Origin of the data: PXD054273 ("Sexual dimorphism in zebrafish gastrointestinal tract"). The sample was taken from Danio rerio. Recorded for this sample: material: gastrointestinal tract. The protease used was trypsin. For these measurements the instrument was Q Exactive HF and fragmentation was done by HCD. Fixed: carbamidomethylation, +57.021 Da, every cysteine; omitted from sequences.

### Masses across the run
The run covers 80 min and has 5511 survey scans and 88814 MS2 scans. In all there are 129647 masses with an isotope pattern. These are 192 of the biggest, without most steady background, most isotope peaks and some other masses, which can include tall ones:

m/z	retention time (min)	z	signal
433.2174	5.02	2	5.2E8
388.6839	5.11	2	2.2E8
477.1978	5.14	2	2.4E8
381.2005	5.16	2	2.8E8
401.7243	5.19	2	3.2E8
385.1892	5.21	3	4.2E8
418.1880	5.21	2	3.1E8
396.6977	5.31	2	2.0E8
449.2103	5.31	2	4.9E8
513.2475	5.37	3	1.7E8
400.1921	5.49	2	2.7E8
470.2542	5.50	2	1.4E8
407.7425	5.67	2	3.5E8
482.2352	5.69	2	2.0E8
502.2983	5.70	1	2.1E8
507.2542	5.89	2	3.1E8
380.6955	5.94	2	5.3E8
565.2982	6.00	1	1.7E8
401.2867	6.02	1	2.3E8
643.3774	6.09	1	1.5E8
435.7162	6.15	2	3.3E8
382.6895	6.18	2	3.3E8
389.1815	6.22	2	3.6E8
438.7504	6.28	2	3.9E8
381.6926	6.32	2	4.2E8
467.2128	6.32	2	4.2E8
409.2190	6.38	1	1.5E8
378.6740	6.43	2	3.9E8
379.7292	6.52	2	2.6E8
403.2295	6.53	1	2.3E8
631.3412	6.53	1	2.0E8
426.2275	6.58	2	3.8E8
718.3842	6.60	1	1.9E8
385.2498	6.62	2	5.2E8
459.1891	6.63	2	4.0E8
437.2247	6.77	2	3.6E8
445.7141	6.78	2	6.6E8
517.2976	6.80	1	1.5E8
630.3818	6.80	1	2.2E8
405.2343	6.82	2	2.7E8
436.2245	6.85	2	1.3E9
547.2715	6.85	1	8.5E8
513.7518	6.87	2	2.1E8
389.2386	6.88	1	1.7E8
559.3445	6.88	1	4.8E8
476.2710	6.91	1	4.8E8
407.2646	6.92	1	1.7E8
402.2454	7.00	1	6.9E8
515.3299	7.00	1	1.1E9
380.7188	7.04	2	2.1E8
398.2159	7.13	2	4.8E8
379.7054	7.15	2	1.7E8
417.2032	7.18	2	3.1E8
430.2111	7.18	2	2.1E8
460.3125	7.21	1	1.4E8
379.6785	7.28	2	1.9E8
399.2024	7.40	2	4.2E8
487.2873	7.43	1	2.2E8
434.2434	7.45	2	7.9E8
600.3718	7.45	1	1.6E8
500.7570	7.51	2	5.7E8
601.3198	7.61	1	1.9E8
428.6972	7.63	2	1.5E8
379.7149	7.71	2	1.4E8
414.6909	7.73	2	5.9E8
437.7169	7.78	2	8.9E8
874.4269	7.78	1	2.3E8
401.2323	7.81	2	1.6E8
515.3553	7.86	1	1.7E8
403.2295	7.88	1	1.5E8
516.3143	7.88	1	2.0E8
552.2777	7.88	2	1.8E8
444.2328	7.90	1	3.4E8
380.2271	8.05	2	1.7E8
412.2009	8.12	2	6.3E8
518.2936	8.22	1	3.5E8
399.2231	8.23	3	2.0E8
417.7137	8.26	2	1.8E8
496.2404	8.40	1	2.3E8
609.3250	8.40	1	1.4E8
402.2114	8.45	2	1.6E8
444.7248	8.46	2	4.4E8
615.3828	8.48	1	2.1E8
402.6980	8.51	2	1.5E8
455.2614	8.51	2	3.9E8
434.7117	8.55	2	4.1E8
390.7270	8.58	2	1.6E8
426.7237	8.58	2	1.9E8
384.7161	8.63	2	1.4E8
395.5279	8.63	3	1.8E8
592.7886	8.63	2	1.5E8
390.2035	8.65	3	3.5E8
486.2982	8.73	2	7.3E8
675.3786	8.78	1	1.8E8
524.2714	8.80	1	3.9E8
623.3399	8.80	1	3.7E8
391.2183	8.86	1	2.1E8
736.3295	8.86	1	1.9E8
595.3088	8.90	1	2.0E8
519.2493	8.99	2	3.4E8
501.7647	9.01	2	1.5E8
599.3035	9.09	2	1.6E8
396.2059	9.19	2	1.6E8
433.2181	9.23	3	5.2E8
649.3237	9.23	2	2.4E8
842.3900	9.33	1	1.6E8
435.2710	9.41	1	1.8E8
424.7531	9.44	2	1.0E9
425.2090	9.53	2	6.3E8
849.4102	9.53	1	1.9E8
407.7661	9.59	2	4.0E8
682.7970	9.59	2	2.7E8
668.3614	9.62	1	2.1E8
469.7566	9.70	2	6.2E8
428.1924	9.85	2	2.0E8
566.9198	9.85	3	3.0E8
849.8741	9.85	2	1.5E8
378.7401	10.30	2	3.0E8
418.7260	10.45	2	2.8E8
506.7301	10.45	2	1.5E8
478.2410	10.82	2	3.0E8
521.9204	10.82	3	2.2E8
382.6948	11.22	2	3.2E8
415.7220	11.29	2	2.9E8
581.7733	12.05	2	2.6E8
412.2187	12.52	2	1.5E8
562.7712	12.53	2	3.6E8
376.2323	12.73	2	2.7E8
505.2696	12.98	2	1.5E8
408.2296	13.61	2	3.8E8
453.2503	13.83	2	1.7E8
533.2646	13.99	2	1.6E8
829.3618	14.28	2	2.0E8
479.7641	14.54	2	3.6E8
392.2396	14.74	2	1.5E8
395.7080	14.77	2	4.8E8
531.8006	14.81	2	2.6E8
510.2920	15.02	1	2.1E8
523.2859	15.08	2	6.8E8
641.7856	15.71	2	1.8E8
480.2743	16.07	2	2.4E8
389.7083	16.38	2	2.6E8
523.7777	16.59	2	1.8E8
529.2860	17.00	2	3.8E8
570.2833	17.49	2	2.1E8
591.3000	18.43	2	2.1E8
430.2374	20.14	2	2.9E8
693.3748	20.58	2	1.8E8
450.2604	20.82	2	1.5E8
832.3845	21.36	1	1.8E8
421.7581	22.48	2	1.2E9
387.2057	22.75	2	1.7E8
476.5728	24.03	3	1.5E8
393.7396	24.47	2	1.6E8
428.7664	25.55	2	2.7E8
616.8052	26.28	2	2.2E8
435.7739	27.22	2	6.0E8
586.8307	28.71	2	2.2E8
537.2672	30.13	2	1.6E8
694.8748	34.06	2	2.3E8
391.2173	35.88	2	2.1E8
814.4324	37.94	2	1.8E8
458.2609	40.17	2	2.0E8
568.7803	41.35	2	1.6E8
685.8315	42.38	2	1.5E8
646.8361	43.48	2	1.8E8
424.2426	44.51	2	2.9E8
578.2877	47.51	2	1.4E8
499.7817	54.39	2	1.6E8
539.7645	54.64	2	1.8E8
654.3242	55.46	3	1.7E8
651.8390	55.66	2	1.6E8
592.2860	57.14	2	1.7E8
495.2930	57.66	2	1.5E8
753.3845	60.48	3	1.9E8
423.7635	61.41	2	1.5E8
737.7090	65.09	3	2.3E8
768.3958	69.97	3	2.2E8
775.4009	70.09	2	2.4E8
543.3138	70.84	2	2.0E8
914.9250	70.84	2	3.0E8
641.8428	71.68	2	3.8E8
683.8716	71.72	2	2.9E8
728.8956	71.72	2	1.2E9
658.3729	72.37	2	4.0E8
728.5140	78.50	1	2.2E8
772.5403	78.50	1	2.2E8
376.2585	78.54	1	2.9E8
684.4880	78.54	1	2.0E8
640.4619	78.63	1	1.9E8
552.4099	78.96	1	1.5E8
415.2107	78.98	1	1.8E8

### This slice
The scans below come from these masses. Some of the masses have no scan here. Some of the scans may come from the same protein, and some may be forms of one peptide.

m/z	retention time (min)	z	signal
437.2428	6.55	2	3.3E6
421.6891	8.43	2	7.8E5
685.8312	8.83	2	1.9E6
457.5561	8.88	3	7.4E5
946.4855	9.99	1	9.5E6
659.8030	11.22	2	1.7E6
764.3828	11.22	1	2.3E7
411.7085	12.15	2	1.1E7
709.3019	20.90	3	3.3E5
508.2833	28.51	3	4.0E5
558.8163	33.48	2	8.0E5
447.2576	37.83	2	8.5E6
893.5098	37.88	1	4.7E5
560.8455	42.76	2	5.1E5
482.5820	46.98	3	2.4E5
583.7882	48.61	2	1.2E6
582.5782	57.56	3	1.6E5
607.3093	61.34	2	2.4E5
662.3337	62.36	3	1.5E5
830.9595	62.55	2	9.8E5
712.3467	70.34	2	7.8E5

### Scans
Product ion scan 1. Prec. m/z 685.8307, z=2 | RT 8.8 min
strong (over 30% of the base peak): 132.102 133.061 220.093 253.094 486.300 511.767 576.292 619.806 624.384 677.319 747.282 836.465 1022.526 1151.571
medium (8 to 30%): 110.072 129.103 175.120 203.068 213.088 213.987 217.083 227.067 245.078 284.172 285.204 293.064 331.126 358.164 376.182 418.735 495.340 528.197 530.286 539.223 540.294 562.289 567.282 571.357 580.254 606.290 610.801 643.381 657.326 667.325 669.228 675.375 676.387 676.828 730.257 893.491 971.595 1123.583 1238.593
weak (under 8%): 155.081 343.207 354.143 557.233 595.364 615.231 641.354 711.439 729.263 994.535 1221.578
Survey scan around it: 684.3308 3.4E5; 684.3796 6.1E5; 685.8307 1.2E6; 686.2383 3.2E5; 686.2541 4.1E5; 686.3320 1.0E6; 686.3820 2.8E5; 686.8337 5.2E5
Identified fragments: y1 at 133.061, y2 at 220.093, y7 at 747.282, b2 at 285.204, b4 at 495.340, b5 at 624.384, b7 at 836.465, b7++ at 418.735, b8 at 893.491, b9 at 1022.526, b9++ at 511.767, b10 at 1151.571, b10++ at 576.292, b11++ at 619.806, y2-NH3 at 203.068, y3-H2O at 331.126, y7-NH3 at 730.257, b10-H2O++ at 567.282, b11-NH3 at 1221.578, b11-H2O++ at 610.801, a9 at 994.535, a10 at 1123.583, parent-H2O++ at 676.828, parent-NH3++ at 677.319, int(PD) at 213.088, int(ES) at 217.083, int(PDGEE) at 528.197, int(PDGEES) at 615.231
ID: RKPLEPDGEESN
Chance of being right: 99%

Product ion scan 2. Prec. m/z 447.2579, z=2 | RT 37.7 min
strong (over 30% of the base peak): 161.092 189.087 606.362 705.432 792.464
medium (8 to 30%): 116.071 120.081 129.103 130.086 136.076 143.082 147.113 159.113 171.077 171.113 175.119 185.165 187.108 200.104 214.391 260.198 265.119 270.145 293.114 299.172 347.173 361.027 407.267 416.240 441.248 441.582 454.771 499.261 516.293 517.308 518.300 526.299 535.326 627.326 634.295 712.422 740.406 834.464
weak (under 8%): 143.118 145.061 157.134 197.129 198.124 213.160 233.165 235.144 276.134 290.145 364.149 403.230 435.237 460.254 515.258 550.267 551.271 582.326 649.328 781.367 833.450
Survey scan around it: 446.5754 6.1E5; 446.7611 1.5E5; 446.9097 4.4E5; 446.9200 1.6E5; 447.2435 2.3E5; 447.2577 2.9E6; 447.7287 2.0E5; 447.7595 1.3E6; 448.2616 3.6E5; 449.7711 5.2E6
Identified fragments: y1 at 147.113, y2 at 260.198, y3 at 407.267, y4 at 535.326, y5 at 606.362, y6 at 705.432, y7 at 792.464, b2 at 189.087, y1-H2O at 129.103, y1-NH3 at 130.086, y4-NH3 at 518.300, b2-H2O at 171.077, b3-H2O at 270.145, a2 at 161.092, int(VA-CO) at 143.118, int(SV-CO) at 159.113, int(VA) at 171.113, int(SV) at 187.108, int(AQ) at 200.104, int(QF) at 276.134, int(VAQ) at 299.172, int(AQF) at 347.173, int(AQFI) at 460.254, immonium F at 120.081
ID: TSVAQFIK
Chance of being right: 99%

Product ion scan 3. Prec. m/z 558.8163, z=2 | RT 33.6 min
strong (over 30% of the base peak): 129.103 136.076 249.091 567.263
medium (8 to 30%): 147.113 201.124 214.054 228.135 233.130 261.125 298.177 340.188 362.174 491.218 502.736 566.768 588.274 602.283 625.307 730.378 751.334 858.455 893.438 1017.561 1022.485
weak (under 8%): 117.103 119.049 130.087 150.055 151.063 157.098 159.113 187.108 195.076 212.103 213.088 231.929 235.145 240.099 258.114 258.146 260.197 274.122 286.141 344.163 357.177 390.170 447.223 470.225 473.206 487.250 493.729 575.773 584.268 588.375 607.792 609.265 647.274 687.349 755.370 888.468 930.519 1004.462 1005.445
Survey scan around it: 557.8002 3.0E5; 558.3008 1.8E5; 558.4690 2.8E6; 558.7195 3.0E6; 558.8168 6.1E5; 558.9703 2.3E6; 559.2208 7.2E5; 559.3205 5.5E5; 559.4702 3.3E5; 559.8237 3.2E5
Identified fragments: y1 at 147.113, y2 at 260.197, y5 at 588.375, y8 at 930.519, y9 at 1017.561, b2 at 187.108, y1-H2O at 129.103, y1-NH3 at 130.087, a2 at 159.113
ID: VSDNLTVQLK
Chance of being right: 40%
Other candidates: anything else, probability 60%

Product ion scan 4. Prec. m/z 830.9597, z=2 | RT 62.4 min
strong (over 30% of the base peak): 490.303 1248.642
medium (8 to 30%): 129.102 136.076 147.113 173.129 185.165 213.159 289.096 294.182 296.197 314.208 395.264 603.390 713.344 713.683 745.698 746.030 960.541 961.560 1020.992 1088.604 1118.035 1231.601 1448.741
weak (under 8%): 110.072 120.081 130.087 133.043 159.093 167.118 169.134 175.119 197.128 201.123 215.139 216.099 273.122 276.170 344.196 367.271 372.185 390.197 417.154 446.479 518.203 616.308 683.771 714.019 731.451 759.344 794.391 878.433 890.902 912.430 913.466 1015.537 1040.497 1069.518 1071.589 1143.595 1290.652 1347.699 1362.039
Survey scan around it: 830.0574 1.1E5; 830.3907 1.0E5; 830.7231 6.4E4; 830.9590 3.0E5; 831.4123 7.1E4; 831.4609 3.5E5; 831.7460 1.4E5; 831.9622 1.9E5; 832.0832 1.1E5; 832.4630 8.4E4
Identified fragments: y1 at 147.113, y2 at 294.182, y4 at 490.303, y5 at 603.390, y6 at 731.451, y8 at 960.541, y9 at 1088.604, y10 at 1248.642, y11 at 1347.699, y12 at 1448.741, b2 at 213.159, b3 at 314.208, y1-H2O at 129.102, y1-NH3 at 130.087, y2-H2O at 276.170, y9-NH3 at 1071.589, y10-NH3 at 1231.601, y10-NH3++ at 616.308, b3-H2O at 296.197, b4-H2O at 395.264, a2 at 185.165, int(PV-CO) at 169.134, int(TV-CO) at 173.129, int(PV) at 197.128, int(TV) at 201.123, int(LT) at 215.139, int(CQ) at 289.096, int(PVF) at 344.196, int(CQQ) at 417.154, int(CQQT) at 518.203, immonium F at 120.081, immonium C(cam) at 133.043
ID: VLTVCQQTQIPVFK
Chance of being right: 99%

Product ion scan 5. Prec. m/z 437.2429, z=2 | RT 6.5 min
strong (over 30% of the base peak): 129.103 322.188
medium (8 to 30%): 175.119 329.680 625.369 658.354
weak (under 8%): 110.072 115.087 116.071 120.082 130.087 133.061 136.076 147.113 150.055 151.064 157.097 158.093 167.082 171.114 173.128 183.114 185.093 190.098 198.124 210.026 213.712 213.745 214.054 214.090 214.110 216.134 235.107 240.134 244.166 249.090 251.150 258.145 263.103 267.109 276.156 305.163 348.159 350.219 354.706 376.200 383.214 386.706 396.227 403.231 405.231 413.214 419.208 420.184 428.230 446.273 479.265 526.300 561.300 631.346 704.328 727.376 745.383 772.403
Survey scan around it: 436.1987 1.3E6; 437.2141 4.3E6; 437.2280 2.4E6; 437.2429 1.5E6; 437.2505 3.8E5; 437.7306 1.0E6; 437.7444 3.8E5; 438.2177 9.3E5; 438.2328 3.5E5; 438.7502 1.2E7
Identified fragments: y1 at 175.119, y4 at 446.273, y5 at 561.300, y6 at 658.354, y6++ at 329.680, y7 at 745.383, b2 at 216.134, y1-NH3 at 158.093, y7-H2O at 727.376, b2-H2O at 198.124
ID: KSPDAISR
Chance of being right: 90%

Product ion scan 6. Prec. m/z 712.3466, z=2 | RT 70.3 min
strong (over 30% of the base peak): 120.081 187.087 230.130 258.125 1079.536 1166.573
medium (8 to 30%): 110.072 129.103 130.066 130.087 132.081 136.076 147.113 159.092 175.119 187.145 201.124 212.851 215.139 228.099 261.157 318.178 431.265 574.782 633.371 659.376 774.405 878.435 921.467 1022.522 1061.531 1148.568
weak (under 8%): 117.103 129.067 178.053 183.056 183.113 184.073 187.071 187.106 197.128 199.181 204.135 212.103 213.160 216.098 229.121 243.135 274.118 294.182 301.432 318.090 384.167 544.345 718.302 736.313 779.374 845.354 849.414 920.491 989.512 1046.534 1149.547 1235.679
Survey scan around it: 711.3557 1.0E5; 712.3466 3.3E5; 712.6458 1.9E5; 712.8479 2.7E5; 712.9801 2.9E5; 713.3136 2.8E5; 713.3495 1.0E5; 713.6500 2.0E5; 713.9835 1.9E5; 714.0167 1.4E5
Identified fragments: y1 at 147.113, y2 at 261.157, y3 at 318.178, y4 at 431.265, y5 at 544.345, y6 at 659.376, y7 at 774.405, y8 at 921.467, y9 at 1022.522, y10 at 1079.536, y11 at 1166.573, b2 at 258.125, y1-H2O at 129.103, y1-NH3 at 130.087, y10-H2O at 1061.531, y11-H2O at 1148.568, y11-NH3 at 1149.547, y11-H2O++ at 574.782, b4-H2O at 384.167, a2 at 230.130, int(DL-CO) at 201.124, int(DL) at 229.121, int(WS) at 274.118, immonium F at 120.081, immonium W at 159.092
ID: AWSGTFDDLIGNK
Chance of being right: 99%

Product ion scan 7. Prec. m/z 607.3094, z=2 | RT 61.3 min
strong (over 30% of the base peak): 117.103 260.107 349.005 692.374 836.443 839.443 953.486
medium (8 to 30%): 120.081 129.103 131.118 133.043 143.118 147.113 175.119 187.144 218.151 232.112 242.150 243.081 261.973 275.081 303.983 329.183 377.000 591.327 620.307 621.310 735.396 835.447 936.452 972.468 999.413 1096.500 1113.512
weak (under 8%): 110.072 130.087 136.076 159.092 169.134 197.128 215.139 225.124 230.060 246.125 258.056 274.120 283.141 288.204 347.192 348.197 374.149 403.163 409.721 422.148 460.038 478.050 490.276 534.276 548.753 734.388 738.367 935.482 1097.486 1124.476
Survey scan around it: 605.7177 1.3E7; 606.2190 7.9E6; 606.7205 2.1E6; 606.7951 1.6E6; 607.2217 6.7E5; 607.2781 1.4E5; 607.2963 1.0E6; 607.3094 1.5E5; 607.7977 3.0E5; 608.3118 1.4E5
Identified fragments: y1 at 147.113, y6 at 738.367, y8 at 972.468, b2 at 242.150, b3 at 329.183, y1-H2O at 129.103, y1-NH3 at 130.087, b2-NH3 at 225.124, immonium F at 120.081
ID: LQSFFDESLK
Chance of being right: 90%

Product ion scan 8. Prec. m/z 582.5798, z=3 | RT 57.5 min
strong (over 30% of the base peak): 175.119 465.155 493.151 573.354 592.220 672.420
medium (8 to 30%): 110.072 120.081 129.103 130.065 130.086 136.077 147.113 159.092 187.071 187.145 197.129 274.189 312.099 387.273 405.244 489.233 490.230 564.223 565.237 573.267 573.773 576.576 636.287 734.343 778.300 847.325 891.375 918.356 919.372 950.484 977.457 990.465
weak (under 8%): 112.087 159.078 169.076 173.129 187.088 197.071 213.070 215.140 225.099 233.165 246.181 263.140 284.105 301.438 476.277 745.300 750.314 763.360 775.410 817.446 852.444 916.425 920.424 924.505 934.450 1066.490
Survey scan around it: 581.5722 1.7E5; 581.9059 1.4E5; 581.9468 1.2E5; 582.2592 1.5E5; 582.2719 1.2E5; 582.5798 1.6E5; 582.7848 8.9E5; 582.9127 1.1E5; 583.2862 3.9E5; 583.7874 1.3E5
Identified fragments: no ion series assigned
ID: unidentified

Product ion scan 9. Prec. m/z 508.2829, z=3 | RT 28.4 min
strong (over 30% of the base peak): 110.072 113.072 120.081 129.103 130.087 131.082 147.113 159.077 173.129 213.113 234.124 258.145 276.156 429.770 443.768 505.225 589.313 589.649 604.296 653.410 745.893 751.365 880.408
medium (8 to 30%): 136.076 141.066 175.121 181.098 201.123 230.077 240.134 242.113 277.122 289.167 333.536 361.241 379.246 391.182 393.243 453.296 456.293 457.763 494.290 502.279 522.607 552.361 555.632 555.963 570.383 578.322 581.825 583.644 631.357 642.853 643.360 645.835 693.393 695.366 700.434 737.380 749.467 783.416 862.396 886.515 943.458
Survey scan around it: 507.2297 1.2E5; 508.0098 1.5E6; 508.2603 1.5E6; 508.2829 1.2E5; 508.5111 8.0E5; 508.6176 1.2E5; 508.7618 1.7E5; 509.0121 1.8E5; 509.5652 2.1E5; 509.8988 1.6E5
Identified fragments: no ion series assigned
ID: no confident match

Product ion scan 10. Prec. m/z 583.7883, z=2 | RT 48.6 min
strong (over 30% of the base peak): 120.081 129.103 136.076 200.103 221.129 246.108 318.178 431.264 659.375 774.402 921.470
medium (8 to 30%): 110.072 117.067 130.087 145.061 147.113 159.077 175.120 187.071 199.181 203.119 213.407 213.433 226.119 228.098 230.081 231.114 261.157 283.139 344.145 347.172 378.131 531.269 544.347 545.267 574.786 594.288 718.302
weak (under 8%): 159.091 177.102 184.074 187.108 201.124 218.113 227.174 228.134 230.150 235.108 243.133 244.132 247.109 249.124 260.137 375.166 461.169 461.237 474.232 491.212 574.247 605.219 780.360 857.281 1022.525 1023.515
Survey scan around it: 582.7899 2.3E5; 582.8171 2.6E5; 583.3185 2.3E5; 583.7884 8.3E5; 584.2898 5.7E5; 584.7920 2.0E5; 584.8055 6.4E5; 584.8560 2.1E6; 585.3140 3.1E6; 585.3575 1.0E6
Against scan 6, the neutral mass is about 257.12 Da lighter. Shared peaks include scan 6's y2, y3, y4, y5, y6, y7, y8 and y9.
Identified fragments: y1 at 147.113, y2 at 261.157, y3 at 318.178, y4 at 431.264, y5 at 544.347, y6 at 659.375, y7 at 774.402, y8 at 921.470, y8++ at 461.237, y9 at 1022.525, b2 at 145.061, b3 at 246.108, y1-H2O at 129.103, y1-NH3 at 130.087, y2-NH3 at 244.132, y10-H2O++ at 531.269, b3-H2O at 228.098, b4-H2O at 375.166, b6-H2O at 605.219, b7-H2O at 718.302, a2 at 117.067, a3 at 218.113, parent-H2O++ at 574.786, int(GT) at 159.077, int(LI-CO) at 199.181, int(TF-CO) at 221.129, int(LI) at 227.174, int(TF-H2O) at 231.114, int(TF) at 249.124, int(DDL) at 344.145, int(FDD) at 378.131, int(FDDL) at 491.212, immonium F at 120.081
ID: SGTFDDLIGNK
Chance of being right: 99%

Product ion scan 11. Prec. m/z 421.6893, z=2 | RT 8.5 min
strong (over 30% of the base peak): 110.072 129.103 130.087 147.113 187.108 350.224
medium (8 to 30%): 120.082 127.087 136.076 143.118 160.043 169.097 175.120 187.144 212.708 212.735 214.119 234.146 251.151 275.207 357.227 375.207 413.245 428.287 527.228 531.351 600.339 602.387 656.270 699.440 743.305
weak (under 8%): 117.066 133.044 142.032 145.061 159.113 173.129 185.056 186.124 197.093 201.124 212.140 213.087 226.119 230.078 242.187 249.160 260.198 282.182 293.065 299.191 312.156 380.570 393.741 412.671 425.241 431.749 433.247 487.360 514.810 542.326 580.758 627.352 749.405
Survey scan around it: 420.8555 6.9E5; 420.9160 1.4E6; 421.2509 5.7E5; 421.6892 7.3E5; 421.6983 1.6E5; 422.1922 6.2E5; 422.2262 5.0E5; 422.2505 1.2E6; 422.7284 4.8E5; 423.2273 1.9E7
Identified fragments: y1 at 147.113, y4 at 527.228, y5 at 656.270, y6 at 743.305, b2 at 187.108, y1-H2O at 129.103, y1-NH3 at 130.087, b2-H2O at 169.097, a2 at 159.113, immonium C(cam) at 133.044, immonium Y at 136.076
ID: VSEGCYK
Chance of being right: 95%

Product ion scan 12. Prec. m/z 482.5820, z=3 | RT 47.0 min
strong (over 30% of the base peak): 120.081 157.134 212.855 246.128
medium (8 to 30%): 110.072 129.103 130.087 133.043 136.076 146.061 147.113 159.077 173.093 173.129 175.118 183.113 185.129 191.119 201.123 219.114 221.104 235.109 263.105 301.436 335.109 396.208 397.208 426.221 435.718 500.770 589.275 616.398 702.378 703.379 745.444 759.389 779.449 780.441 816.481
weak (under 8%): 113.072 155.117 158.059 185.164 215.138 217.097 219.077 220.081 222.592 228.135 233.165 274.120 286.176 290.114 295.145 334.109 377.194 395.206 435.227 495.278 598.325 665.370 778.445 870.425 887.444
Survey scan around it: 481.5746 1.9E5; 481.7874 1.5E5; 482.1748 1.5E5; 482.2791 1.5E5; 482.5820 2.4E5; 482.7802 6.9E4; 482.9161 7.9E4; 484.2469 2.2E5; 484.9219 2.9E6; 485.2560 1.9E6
Identified fragments: y1 at 175.118, y3 at 426.221, y4 at 589.275, y4++ at 295.145, y5 at 702.378, y6 at 759.389, y7 at 887.444, y8++ at 500.770, b2 at 274.120, y7-NH3 at 870.425, y7-NH3++ at 435.718, a1 at 133.043, a2 at 246.128, int(LTA) at 286.176, immonium H at 110.072, immonium Y at 136.076
ID: CLTALQGLYHNR
Chance of being right: 99%

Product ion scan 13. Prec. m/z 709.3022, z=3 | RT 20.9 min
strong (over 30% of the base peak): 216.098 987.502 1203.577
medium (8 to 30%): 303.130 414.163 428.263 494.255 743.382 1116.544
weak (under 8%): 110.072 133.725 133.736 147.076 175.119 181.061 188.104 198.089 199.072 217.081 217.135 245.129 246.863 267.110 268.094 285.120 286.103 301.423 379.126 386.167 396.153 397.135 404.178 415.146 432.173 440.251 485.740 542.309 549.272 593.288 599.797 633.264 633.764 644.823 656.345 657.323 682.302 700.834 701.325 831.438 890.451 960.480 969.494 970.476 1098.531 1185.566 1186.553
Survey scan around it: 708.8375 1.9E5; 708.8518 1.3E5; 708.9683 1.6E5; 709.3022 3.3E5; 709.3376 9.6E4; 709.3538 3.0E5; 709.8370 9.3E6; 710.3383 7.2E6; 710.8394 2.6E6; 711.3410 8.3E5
Identified fragments: no ion series assigned
ID: unknown
Part of the spectrum fits: SQSEPFSNNPGVR, charge 2, m/z 709.84; its peaks: y1 at 175.119, b2 at 216.098, b3 at 303.130, y4 at 428.263, b4 at 432.173, y6 at 656.345, y7 at 743.382, y8 at 890.451, y9 at 987.502, y10 at 1116.544, y11 at 1203.577

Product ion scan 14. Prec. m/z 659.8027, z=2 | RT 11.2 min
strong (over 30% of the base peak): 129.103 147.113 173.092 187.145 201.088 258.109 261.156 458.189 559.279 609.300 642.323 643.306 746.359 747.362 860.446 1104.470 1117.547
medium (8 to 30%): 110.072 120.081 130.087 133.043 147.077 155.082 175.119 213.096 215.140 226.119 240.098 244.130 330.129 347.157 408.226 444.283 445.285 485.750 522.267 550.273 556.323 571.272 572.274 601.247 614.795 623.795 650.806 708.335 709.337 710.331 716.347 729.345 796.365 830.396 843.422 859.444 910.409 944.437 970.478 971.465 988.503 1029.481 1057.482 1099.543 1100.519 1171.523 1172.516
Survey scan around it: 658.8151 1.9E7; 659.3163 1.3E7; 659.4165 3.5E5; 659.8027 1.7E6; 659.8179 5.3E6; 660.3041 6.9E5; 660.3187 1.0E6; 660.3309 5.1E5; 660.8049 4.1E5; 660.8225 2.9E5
Identified fragments: y1 at 175.119, y5 at 556.323, y6 at 716.347, y7 at 830.396, y8 at 944.437, y9 at 1104.470, b2 at 215.140, a2 at 187.145, parent-H2O++ at 650.806, immonium C(cam) at 133.043
ID: TICNNCGPVQR
Chance of being right: 90%

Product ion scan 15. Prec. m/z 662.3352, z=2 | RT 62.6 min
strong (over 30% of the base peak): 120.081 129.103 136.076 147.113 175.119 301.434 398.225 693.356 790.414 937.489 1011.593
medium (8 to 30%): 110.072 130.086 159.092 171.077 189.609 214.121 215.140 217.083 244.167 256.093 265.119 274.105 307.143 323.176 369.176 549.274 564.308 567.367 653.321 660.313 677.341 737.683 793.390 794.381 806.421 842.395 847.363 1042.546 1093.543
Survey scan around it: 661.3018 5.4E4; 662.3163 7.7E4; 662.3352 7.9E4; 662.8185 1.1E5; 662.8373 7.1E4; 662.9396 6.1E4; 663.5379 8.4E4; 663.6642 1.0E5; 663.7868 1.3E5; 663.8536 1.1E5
Identified fragments: y1 at 147.113, y2 at 307.143, y4 at 549.274, y5 at 677.341, y6 at 790.414, y7 at 937.489, b3 at 274.105, y1-H2O at 129.103, y1-NH3 at 130.086, y5-NH3 at 660.313, b3-H2O at 256.093, b4-H2O at 369.176, parent-H2O++ at 653.321, immonium F at 120.081
ID: EGSIFIQELCK
Chance of being right: 99%

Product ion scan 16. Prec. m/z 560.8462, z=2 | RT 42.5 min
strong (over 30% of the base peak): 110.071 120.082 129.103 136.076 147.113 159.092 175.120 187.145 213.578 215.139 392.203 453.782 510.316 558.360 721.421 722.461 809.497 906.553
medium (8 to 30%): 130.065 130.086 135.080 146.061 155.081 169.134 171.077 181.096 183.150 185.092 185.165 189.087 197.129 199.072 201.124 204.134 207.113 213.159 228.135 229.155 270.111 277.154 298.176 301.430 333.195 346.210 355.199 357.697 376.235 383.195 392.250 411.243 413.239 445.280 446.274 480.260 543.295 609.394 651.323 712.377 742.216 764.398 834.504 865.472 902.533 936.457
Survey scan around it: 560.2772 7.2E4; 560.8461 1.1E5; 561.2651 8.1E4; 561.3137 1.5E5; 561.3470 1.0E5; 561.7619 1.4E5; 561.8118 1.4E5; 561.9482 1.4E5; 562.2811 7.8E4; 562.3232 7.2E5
Identified fragments: y1 at 175.120, y3 at 411.243, y4 at 510.316, y5 at 609.394, y6 at 722.461, y7 at 809.497, y8 at 906.553, y8++ at 453.782, b2 at 215.139, b2-H2O at 197.129, a2 at 187.145, int(LPS) at 298.176, immonium H at 110.071
ID: TLPSLVVHVR
Chance of being right: 99%

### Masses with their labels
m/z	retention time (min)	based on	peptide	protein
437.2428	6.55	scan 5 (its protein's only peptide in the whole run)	KSPDAISR	hid1a (rests on one peptide)
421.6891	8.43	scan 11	VSEGCYK	stag2b
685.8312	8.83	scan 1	RKPLEPDGEESN	Cationic amino acid transporter 2 family protein (A9JTI3)
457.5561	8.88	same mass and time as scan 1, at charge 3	RKPLEPDGEESN	Cationic amino acid transporter 2 family protein (A9JTI3)
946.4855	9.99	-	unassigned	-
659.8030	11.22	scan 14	TICNNCGPVQR	hnrnpl
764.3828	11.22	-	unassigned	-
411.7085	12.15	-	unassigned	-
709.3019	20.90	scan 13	unassigned	-
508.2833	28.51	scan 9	unassigned	-
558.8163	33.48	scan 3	VSDNLTVQLK (only a guess)	-
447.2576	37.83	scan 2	TSVAQFIK	si:ch211-201h21.5
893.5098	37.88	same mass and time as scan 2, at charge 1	TSVAQFIK	si:ch211-201h21.5
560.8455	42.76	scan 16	TLPSLVVHVR	hnrnpl
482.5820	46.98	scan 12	CLTALQGLYHNR	stag2b
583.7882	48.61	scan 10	SGTFDDLIGNK	Cationic amino acid transporter 2 family protein (A9JTI3)
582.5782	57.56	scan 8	unassigned	-
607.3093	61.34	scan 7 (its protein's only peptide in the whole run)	LQSFFDESLK	hspa12a.3 (rests on one peptide)
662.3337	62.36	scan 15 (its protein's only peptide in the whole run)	EGSIFIQELCK	casp8 (rests on one peptide)
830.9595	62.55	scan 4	VLTVCQQTQIPVFK	si:ch211-201h21.5
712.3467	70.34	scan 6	AWSGTFDDLIGNK	Cationic amino acid transporter 2 family protein (A9JTI3)

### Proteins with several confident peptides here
- Scans 1, 6 and 10: 3 peptides of Cationic amino acid transporter 2 family protein (zgc:175280, A9JTI3). These scans cover residues 16-27 and 131-143 of its 613 residues.
- Scans 2 and 4: 2 peptides of Uncharacterized protein isoform X1 (si:ch211-201h21.5, A0AC58JRL6). These scans cover residues 53-66 and 215-222 of its 323 residues.
- Scans 11 and 12: 2 peptides of Cohesin subunit SA (stag2b, A0A0R4IZR5). These scans cover residues 340-351 and 741-747 of its 1276 residues.
- Scans 14 and 16: 2 peptides of Heterogeneous nuclear ribonucleoprotein L (hnrnpl, Q7ZW09). These scans cover residues 37-46 and 152-162 of its 536 residues.